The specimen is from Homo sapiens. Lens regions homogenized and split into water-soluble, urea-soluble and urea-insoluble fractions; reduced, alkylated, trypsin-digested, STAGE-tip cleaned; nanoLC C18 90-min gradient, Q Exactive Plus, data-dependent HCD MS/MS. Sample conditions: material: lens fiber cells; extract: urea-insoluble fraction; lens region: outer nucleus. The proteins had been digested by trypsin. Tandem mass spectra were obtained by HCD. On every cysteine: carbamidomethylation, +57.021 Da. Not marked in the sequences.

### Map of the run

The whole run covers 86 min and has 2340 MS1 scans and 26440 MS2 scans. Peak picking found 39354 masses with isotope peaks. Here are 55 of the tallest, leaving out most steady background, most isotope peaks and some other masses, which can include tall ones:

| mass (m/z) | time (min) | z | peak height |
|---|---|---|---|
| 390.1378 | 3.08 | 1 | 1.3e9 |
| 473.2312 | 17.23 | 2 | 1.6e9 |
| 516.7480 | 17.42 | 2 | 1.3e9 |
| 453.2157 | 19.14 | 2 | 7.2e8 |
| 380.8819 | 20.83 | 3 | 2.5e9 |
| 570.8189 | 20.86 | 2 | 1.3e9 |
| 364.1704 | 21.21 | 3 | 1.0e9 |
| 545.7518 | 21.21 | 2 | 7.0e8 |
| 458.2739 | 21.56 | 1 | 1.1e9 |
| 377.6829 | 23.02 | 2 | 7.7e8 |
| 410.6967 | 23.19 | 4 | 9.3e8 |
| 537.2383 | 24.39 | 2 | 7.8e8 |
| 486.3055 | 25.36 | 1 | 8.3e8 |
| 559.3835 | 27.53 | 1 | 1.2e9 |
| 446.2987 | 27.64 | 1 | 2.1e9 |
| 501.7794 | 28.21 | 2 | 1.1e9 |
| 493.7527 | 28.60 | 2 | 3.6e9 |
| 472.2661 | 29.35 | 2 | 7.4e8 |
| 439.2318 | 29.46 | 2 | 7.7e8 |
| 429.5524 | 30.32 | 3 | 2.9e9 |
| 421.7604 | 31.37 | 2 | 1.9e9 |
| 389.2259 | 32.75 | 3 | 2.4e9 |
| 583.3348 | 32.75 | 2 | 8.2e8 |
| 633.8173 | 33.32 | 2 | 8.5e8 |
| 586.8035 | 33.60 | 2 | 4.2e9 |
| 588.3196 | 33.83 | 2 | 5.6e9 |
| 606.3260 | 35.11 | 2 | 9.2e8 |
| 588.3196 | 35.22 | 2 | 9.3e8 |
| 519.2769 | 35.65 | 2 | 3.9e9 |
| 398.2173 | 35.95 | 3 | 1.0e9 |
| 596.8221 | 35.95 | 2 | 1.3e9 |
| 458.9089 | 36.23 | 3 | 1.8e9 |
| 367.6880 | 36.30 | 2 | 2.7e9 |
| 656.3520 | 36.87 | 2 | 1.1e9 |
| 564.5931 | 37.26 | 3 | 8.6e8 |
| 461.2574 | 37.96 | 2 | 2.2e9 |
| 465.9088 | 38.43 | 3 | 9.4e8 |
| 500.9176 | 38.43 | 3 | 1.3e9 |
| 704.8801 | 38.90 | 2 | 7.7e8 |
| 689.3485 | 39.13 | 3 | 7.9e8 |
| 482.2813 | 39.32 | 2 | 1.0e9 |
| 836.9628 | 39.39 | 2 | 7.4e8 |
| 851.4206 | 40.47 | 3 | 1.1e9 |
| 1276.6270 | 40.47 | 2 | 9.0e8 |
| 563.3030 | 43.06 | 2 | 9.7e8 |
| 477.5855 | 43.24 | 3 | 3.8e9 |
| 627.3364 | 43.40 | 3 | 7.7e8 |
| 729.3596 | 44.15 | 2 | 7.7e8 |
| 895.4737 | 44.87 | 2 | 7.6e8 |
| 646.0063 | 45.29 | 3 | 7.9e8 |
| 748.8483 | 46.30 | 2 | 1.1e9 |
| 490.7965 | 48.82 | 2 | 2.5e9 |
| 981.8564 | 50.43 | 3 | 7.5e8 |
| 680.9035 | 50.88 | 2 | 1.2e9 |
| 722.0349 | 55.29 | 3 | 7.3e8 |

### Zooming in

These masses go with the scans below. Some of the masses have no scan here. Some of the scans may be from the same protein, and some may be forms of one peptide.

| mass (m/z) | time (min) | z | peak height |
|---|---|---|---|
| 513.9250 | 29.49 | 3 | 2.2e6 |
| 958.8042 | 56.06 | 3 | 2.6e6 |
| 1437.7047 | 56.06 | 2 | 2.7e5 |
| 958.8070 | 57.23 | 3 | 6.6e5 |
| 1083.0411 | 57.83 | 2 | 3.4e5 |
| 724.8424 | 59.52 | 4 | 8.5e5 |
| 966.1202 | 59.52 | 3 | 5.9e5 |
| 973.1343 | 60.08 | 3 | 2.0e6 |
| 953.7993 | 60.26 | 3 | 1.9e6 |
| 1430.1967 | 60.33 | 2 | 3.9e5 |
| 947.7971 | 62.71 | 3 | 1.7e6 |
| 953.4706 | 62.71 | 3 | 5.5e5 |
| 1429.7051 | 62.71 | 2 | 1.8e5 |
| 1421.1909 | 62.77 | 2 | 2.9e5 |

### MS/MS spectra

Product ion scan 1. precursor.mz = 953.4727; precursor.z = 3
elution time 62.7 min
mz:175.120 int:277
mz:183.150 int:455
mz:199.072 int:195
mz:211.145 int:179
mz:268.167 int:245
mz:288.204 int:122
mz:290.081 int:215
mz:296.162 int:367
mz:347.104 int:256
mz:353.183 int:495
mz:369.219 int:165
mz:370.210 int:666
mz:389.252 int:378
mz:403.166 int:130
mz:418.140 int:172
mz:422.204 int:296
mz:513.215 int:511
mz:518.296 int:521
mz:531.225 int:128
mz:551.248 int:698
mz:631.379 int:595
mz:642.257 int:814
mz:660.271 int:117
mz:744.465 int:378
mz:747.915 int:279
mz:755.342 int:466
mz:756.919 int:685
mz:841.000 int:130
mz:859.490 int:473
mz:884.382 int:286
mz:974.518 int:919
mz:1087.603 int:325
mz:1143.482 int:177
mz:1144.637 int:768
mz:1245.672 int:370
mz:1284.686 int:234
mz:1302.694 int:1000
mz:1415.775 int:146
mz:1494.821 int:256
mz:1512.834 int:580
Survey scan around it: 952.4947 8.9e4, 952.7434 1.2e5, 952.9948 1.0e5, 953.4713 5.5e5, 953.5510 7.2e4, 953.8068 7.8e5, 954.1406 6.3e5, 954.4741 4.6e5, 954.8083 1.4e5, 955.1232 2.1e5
Assignments: 175.120 is y1, 183.150 is int(PI-CO), 211.145 is int(PI), 268.167 is int(PIG), 288.204 is y2, 290.081 is int(CE), 296.162 is b3-NH3, 347.104 is int(GCE), 353.183 is b4-NH3, 370.210 is b4, 389.252 is y3, 403.166 is int(CEL), 418.140 is int(AGCE), 513.215 is b5-NH3, 518.296 is y4, 631.379 is y5, 642.257 is b6-NH3, 744.465 is y6, 747.915 is y14-H2O(2+), 755.342 is b7-NH3, 756.919 is y14(2+), 859.490 is y7, 884.382 is b8-NH3, 974.518 is y8, 1087.603 is y9, 1143.482 is b10-NH3, 1245.672 is y11, 1284.686 is y12-H2O, 1302.694 is y12, 1415.775 is y13, 1494.821 is y14-H2O, 1512.834 is y14
Possible identities:
1) QLAGCELEQMDAPIGTGLDDILETIR - 99%
Protein: Phakinin (BFSP2, Q13515)

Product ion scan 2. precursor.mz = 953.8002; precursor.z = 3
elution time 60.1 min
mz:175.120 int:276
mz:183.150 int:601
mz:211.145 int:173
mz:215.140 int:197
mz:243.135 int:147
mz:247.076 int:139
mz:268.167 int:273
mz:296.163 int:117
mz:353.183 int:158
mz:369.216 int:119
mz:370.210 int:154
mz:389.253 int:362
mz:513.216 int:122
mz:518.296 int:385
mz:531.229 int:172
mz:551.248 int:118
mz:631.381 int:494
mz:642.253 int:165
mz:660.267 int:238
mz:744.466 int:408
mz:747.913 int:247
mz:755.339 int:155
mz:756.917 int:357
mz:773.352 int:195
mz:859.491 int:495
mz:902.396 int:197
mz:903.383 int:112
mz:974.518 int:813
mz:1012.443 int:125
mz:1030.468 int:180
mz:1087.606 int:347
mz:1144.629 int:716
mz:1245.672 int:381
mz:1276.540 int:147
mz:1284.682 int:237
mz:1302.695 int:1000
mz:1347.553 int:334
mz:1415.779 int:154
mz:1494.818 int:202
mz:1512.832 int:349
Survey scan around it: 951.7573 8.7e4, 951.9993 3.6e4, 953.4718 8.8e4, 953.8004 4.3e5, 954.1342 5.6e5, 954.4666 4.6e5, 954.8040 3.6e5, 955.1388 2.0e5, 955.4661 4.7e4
Against scan 1, the neutral mass is about 0.98 Da heavier. Shared peaks include scan 1's y7, y8, y9, y11, y12, y13, y14 and y14(2+).
Assignments: 175.120 is y1, 183.150 is int(PI-CO), 211.145 is int(PI), 215.140 is a2, 243.135 is b2, 247.076 is int(MD), 268.167 is int(PIG), 296.163 is b3-H2O, 353.183 is b4-H2O, 369.216 is int(PIGT), 389.253 is y3, 513.216 is b5-H2O, 518.296 is y4, 531.229 is b5, 631.381 is y5, 642.253 is b6-H2O, 660.267 is b6, 744.466 is y6, 747.913 is y14-H2O(2+), 755.339 is b7-H2O, 756.917 is y14(2+), 773.352 is b7, 859.491 is y7, 902.396 is b8, 974.518 is y8, 1012.443 is b9-H2O, 1087.606 is y9, 1144.629 is y10, 1245.672 is y11, 1284.682 is y12-H2O, 1302.695 is y12, 1347.553 is b12, 1415.779 is y13, 1494.818 is y14-H2O, 1512.832 is y14
Possible identities:
1) Q[Deamidated]LAGCELEQMDAPIGTGLDDILETIR - 99%
Protein: Phakinin (BFSP2, Q13515)

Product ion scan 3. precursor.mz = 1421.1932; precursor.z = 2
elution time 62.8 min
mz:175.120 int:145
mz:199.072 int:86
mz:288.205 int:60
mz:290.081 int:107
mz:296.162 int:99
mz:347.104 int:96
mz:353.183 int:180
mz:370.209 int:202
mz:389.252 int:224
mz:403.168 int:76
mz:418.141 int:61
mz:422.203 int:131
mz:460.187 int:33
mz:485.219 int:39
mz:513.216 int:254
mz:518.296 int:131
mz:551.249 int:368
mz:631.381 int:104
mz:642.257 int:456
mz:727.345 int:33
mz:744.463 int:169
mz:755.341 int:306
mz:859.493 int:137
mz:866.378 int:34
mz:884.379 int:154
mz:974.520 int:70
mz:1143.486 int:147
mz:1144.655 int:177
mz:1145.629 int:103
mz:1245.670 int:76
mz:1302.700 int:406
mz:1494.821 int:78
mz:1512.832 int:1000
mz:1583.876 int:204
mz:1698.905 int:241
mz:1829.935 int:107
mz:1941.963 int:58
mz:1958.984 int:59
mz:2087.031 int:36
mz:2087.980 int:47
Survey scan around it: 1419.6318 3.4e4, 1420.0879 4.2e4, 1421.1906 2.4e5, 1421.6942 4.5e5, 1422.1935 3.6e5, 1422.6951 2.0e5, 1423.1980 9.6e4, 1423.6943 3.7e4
Relative to scan 1, this peptide measures about 17.02 Da lighter. Recurring here: scan 1's y4, y5, y6, y7, y8, y11, y12 and y14. Moved by the same mass: scan 1's b4 to 353.183.
Assignments: 175.120 is y1, 288.205 is y2, 290.081 is int(CE), 296.162 is b3, 347.104 is int(GCE), 353.183 is b4, 389.252 is y3, 403.168 is int(CEL), 418.141 is int(AGCE), 460.187 is int(GCEL), 485.219 is a5, 513.216 is b5, 518.296 is y4, 631.381 is y5, 642.257 is b6, 727.345 is a7, 744.463 is y6, 755.341 is b7, 859.493 is y7, 866.378 is b8-H2O, 884.379 is b8, 974.520 is y8, 1143.486 is b10, 1245.670 is y11, 1302.700 is y12, 1494.821 is y14-H2O, 1512.832 is y14, 1583.876 is y15, 1698.905 is y16, 1829.935 is y17, 2087.031 is y19
Possible identities:
1) [Gln->pyro-Glu]-QLAGCELEQMDAPIGTGLDDILETIR - 99%
Protein: Phakinin (BFSP2, Q13515)

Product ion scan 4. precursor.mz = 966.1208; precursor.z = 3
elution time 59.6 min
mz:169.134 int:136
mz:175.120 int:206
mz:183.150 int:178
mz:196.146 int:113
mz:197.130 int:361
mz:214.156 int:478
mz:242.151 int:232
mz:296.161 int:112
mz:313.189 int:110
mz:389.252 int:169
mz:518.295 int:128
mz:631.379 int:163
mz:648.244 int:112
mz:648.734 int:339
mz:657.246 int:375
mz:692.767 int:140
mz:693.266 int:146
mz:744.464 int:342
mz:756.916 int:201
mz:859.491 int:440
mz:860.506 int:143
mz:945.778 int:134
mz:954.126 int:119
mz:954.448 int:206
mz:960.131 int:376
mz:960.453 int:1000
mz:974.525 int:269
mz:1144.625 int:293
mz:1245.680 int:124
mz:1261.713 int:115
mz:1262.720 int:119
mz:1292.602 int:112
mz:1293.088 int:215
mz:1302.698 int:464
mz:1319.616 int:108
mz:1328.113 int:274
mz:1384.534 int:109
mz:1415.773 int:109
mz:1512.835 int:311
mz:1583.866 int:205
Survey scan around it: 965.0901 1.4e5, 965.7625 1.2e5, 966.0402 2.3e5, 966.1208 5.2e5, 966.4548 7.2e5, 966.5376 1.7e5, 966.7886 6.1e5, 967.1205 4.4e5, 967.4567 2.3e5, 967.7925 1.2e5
Relative to scan 1, this peptide measures about 37.94 Da heavier. Recurring here: scan 1's y6, y7, y8, y11, y12, y13, y14 and y14(2+).
Assignments: 175.120 is y1, 214.156 is a2, 242.151 is b2, 296.161 is b3-NH3, 313.189 is b3, 389.252 is y3, 518.295 is y4, 631.379 is y5, 744.464 is y6, 756.916 is y14(2+), 859.491 is y7, 960.453 is prec-NH3(3+), 974.525 is y8, 1144.625 is y10, 1245.680 is y11, 1302.698 is y12, 1328.113 is y24(2+), 1384.534 is b12, 1415.773 is y13, 1512.835 is y14, 1583.866 is y15
Possible identities:
1) QLAGCELEQMDAPIGTGLDDILETIR plus a calcium ion in place of two protons (+37.947 Da), site not determined - 90%
Protein: Phakinin (BFSP2, Q13515)

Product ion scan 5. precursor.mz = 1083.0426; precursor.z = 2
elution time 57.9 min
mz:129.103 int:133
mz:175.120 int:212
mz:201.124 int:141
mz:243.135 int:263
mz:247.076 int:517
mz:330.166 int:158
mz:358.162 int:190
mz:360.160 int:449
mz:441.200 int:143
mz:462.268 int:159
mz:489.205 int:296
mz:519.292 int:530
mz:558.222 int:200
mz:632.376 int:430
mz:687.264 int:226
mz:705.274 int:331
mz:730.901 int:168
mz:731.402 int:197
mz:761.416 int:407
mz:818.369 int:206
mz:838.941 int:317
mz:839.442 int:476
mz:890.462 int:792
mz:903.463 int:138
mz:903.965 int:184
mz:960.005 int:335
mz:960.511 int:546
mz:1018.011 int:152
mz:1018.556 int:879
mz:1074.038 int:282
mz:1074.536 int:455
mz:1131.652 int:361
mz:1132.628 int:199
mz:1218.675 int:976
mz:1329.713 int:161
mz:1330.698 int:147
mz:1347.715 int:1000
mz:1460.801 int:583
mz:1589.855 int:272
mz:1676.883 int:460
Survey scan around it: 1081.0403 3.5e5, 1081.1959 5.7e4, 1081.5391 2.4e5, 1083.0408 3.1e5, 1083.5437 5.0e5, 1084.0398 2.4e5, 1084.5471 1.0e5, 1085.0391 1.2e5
Assignments: 175.120 is y1, 201.124 is int(SL), 243.135 is int(LE), 247.076 is b2, 330.166 is int(LES), 358.162 is int(DLE), 360.160 is b3, 462.268 is y4, 489.205 is b4, 519.292 is y5, 558.222 is b5-H2O, 632.376 is y6, 687.264 is b6-H2O, 705.274 is b6, 730.901 is y13(2+), 731.402 is y13(2+) 13C, 761.416 is y7, 818.369 is b7, 838.941 is y15(2+), 839.442 is y15(2+) 13C, 890.462 is y8, 903.463 is y16(2+), 903.965 is y16(2+) 13C, 960.005 is y17(2+), 960.511 is y17(2+) 13C, 1018.556 is y9, 1074.038 is prec-H2O(2+), 1074.536 is prec-NH3(2+), 1131.652 is y10, 1218.675 is y11, 1329.713 is y12-H2O, 1330.698 is y12-NH3, 1347.715 is y12, 1460.801 is y13, 1589.855 is y14, 1676.883 is y15
Possible identities:
1) MDLESQ[Deamidated]IESLKEELGSLSR - 99%
Protein: Phakinin (BFSP2, Q13515)

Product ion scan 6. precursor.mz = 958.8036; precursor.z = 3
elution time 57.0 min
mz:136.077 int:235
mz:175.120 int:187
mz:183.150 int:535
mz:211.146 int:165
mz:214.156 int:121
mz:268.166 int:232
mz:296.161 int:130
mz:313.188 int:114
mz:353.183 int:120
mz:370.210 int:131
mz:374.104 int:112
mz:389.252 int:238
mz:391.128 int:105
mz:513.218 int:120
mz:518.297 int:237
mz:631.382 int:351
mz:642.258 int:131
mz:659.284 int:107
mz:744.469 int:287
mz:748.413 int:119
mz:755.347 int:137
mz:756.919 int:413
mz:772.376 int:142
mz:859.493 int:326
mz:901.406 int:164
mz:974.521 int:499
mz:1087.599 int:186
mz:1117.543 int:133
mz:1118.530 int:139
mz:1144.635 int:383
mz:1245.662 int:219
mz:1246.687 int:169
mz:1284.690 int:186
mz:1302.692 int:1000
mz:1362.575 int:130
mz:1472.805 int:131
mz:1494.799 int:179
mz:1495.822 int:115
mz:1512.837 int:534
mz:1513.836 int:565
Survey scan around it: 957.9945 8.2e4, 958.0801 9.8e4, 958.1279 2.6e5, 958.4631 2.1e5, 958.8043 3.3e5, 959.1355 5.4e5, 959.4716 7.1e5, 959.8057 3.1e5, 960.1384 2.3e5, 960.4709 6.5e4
Compared with scan 1, the neutral mass is about 15.99 Da heavier. The peaks in common include that scan's y6, y7, y8, y9, y11, y12, y14 and y14(2+).
Assignments: 175.120 is y1, 183.150 is int(PI-CO), 211.146 is int(PI), 214.156 is a2, 268.166 is int(PIG), 296.161 is b3-NH3, 313.188 is b3, 353.183 is b4-NH3, 370.210 is b4, 389.252 is y3, 391.128 is int(QM[Oxidation]D), 513.218 is b5-NH3, 518.297 is y4, 631.382 is y5, 642.258 is b6-NH3, 659.284 is b6, 744.469 is y6, 748.413 is y14-NH3(2+), 755.347 is b7-NH3, 756.919 is y14(2+), 772.376 is b7, 859.493 is y7, 901.406 is b8, 974.521 is y8, 1087.599 is y9, 1144.635 is y10, 1245.662 is y11, 1284.690 is y12-H2O, 1302.692 is y12, 1362.575 is b12, 1495.822 is y14-NH3, 1512.837 is y14, 1513.836 is y14 13C
Possible identities:
1) QLAGCELEQM[Oxidation]DAPIGTGLDDILETIR - 99%
Protein: Phakinin (BFSP2, Q13515)

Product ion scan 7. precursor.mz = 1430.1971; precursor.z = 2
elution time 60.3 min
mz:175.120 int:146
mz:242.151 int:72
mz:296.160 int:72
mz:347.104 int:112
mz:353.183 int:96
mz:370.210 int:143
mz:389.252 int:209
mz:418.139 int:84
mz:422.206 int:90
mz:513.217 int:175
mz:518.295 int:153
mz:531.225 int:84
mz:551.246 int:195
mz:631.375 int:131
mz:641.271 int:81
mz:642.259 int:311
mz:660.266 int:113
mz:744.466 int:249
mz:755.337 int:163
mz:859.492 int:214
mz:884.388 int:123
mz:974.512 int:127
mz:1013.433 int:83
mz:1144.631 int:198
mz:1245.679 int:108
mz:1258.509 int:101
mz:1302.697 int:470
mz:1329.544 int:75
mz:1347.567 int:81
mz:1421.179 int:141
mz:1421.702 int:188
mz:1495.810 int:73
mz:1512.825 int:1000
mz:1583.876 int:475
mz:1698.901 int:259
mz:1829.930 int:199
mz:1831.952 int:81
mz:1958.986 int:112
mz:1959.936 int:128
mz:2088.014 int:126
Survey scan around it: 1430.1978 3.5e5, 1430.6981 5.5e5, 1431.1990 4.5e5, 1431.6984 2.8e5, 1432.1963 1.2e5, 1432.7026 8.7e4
Same neutral mass as scan 2, in a different charge state and at about the same time. A modification may sit on another residue here, which would move the fragments between the two sites. Shared peaks include that scan's y5, y6, y7, y8, y10, y11, y12 and y14.
Assignments: 175.120 is y1, 242.151 is b2, 296.160 is b3-NH3, 347.104 is int(GCE), 353.183 is b4-NH3, 370.210 is b4, 389.252 is y3, 418.139 is int(AGCE), 513.217 is b5-NH3, 518.295 is y4, 631.375 is y5, 641.271 is b6-H2O, 642.259 is b6-NH3, 744.466 is y6, 755.337 is b7-NH3, 859.492 is y7, 884.388 is b8-NH3, 974.512 is y8, 1013.433 is b9-NH3, 1144.631 is y10, 1245.679 is y11, 1258.509 is b11-H2O, 1302.697 is y12, 1329.544 is b12-H2O, 1347.567 is b12, 1421.179 is prec-H2O(2+), 1421.702 is prec-NH3(2+), 1495.810 is y14-NH3, 1512.825 is y14, 1583.876 is y15, 1698.901 is y16, 1829.930 is y17, 1958.986 is y18, 2088.014 is y19
Possible identities:
1) QLAGCELEQ[Deamidated]MDAPIGTGLDDILETIR - 98%
Protein: Phakinin (BFSP2, Q13515)

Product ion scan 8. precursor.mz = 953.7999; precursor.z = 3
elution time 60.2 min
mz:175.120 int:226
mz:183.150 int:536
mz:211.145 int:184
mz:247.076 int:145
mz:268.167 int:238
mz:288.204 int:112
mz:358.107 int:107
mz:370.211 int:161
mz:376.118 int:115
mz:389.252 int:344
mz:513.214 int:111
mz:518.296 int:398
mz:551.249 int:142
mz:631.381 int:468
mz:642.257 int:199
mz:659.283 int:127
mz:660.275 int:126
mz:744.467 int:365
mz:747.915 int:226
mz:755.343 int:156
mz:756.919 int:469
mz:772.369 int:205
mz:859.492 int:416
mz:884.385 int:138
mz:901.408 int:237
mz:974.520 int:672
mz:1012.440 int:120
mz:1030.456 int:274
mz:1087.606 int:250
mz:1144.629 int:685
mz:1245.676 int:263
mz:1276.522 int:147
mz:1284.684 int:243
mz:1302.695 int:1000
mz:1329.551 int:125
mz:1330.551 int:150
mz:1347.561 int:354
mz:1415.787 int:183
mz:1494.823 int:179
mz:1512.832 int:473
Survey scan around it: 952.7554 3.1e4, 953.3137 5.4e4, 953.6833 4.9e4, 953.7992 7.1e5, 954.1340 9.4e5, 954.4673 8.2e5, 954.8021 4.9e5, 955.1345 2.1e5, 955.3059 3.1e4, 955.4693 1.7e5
The same precursor as scan 2 and at about the same time. A modification may sit on another residue here, which would move the fragments between the two sites. The peaks in common include scan 2's y8, y9, y10, y11, y12, y13, y14 and y14(2+).
Assignments: 175.120 is y1, 183.150 is int(PI-CO), 211.145 is int(PI), 247.076 is int(MD), 268.167 is int(PIG), 288.204 is y2, 370.211 is b4, 376.118 is int(Q[Deamidated]MD), 389.252 is y3, 513.214 is b5-NH3, 518.296 is y4, 631.381 is y5, 642.257 is b6-NH3, 659.283 is b6, 744.467 is y6, 747.915 is y14-H2O(2+), 755.343 is b7-NH3, 756.919 is y14(2+), 772.369 is b7, 859.492 is y7, 884.385 is b8-NH3, 901.408 is b8, 974.520 is y8, 1012.440 is b9-H2O, 1030.456 is b9, 1087.606 is y9, 1144.629 is y10, 1245.676 is y11, 1276.522 is b11, 1284.684 is y12-H2O, 1302.695 is y12, 1329.551 is b12-H2O, 1330.551 is b12-H2O 13C, 1347.561 is b12, 1415.787 is y13, 1494.823 is y14-H2O, 1512.832 is y14
Possible identities:
1) QLAGCELEQ[Deamidated]MDAPIGTGLDDILETIR - 98%
Protein: Phakinin (BFSP2, Q13515)

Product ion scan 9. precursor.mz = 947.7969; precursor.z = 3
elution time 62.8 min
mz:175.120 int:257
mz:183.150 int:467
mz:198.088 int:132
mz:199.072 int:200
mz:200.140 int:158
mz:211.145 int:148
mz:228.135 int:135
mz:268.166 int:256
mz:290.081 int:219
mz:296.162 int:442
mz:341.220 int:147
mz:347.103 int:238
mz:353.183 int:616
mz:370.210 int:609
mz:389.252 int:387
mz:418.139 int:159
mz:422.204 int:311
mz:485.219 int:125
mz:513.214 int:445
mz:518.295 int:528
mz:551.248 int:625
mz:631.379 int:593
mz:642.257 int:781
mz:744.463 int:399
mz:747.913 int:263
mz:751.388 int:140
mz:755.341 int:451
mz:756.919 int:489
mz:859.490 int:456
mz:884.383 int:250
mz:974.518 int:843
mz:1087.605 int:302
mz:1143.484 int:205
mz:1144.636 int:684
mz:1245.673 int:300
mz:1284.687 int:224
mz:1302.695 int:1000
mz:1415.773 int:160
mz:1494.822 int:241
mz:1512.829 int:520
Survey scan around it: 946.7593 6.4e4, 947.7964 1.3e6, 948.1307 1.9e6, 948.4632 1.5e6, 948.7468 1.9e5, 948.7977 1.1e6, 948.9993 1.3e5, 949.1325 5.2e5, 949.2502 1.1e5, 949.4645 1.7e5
Same neutral mass as scan 3, in a different charge state and at about the same time. Recurring here: scan 3's y4, y5, y6, y7, y8, y11, y12 and y14.
Assignments: 175.120 is y1, 183.150 is int(PI-CO), 211.145 is int(PI), 268.166 is a3, 290.081 is int(CE), 296.162 is b3, 347.103 is int(GCE), 353.183 is b4, 389.252 is y3, 418.139 is int(AGCE), 485.219 is a5, 513.214 is b5, 518.295 is y4, 631.379 is y5, 642.257 is b6, 744.463 is y6, 747.913 is y14-H2O(2+), 755.341 is b7, 756.919 is y14(2+), 859.490 is y7, 884.383 is b8, 974.518 is y8, 1087.605 is y9, 1143.484 is b10, 1245.673 is y11, 1284.687 is y12-H2O, 1302.695 is y12, 1415.773 is y13, 1494.822 is y14-H2O, 1512.829 is y14
Possible identities:
1) [Gln->pyro-Glu]-QLAGCELEQMDAPIGTGLDDILETIR - 99%
Protein: Phakinin (BFSP2, Q13515)

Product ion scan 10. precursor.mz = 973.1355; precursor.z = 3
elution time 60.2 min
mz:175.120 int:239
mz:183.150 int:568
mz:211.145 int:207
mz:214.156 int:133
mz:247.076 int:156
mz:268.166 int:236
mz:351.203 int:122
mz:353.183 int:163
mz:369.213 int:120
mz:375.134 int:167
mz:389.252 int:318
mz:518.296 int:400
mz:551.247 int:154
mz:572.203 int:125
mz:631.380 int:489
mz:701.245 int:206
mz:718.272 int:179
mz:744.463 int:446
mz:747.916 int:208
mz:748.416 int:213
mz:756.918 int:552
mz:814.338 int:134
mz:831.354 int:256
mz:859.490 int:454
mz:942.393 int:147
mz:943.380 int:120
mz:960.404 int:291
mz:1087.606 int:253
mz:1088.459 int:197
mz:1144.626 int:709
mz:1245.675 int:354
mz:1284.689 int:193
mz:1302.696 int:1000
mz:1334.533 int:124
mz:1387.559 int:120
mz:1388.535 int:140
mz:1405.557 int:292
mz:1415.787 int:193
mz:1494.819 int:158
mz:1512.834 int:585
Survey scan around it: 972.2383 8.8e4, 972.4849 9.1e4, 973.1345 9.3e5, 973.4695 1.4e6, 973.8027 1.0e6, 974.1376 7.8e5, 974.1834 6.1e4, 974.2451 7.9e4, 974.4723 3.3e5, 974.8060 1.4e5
Assignments: none made
Possible identities: not identified

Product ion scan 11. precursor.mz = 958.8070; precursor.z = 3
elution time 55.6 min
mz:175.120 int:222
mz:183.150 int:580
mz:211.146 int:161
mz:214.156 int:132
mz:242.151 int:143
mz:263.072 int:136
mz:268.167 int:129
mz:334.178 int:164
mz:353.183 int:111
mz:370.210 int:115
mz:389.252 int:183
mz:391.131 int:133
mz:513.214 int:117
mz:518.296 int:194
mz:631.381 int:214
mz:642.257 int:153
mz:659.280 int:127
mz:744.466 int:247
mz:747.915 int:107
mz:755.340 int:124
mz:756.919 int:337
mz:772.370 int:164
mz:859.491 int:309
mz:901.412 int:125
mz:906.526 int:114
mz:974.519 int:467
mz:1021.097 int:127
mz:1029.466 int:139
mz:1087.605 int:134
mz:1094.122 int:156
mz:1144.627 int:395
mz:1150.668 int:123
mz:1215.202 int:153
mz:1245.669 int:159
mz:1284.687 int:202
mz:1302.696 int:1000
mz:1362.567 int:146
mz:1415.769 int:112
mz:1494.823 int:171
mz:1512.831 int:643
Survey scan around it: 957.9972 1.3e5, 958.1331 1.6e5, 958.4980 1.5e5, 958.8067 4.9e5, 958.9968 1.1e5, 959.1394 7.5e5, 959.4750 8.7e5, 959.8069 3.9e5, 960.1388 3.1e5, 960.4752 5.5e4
Same precursor as scan 6. The peaks in common include that scan's y7, y8, y9, y10, y11, y12, y14 and y14(2+).
Assignments: 175.120 is y1, 183.150 is int(PI-CO), 211.146 is int(PI), 214.156 is a2, 242.151 is b2, 263.072 is int(M[Oxidation]D), 268.167 is int(PIG), 353.183 is b4-NH3, 370.210 is b4, 389.252 is y3, 391.131 is int(QM[Oxidation]D), 513.214 is b5-NH3, 518.296 is y4, 631.381 is y5, 642.257 is b6-NH3, 659.280 is b6, 744.466 is y6, 747.915 is y14-H2O(2+), 755.340 is b7-NH3, 756.919 is y14(2+), 772.370 is b7, 859.491 is y7, 901.412 is b8, 974.519 is y8, 1029.466 is b9, 1087.605 is y9, 1144.627 is y10, 1245.669 is y11, 1284.687 is y12-H2O, 1302.696 is y12, 1362.567 is b12, 1415.769 is y13, 1494.823 is y14-H2O, 1512.831 is y14
Possible identities:
1) QLAGCELEQM[Oxidation]DAPIGTGLDDILETIR - 99%
Protein: Phakinin (BFSP2, Q13515)

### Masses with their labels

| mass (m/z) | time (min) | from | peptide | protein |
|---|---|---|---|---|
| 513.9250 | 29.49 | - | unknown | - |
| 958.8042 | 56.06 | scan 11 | QLAGCELEQM[Oxidation]DAPIGTGLDDILETIR | BFSP2 |
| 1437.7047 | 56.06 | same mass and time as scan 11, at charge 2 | QLAGCELEQM[Oxidation]DAPIGTGLDDILETIR | BFSP2 |
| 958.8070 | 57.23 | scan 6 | QLAGCELEQM[Oxidation]DAPIGTGLDDILETIR | BFSP2 |
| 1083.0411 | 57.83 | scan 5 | MDLESQ[Deamidated]IESLKEELGSLSR | BFSP2 |
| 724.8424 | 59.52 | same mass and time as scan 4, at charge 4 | QLAGCELEQMDAPIGTGLDDILETIR + a calcium ion in place of two protons (+37.947 Da) (site open) | BFSP2 |
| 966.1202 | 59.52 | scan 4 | QLAGCELEQMDAPIGTGLDDILETIR, carrying a calcium ion in place of two protons (+37.947 Da) at an undetermined site | BFSP2 |
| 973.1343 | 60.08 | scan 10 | unknown | - |
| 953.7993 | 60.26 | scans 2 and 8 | Q[Deamidated]LAGCELEQMDAPIGTGLDDILETIR | BFSP2 |
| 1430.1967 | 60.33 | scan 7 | QLAGCELEQ[Deamidated]MDAPIGTGLDDILETIR | BFSP2 |
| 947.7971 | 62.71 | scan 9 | [Gln->pyro-Glu]-QLAGCELEQMDAPIGTGLDDILETIR | BFSP2 |
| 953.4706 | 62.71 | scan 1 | QLAGCELEQMDAPIGTGLDDILETIR | BFSP2 |
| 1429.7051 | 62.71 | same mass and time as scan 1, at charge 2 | QLAGCELEQMDAPIGTGLDDILETIR | BFSP2 |
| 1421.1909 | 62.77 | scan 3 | [Gln->pyro-Glu]-QLAGCELEQMDAPIGTGLDDILETIR | BFSP2 |

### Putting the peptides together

- Scans 1, 2, 3, 4, 5, 6, 7, 8, 9 and 11: 2 peptides of Phakinin (BFSP2, Q13515). These scans cover residues 221-239 and 251-276 of its 415 residues.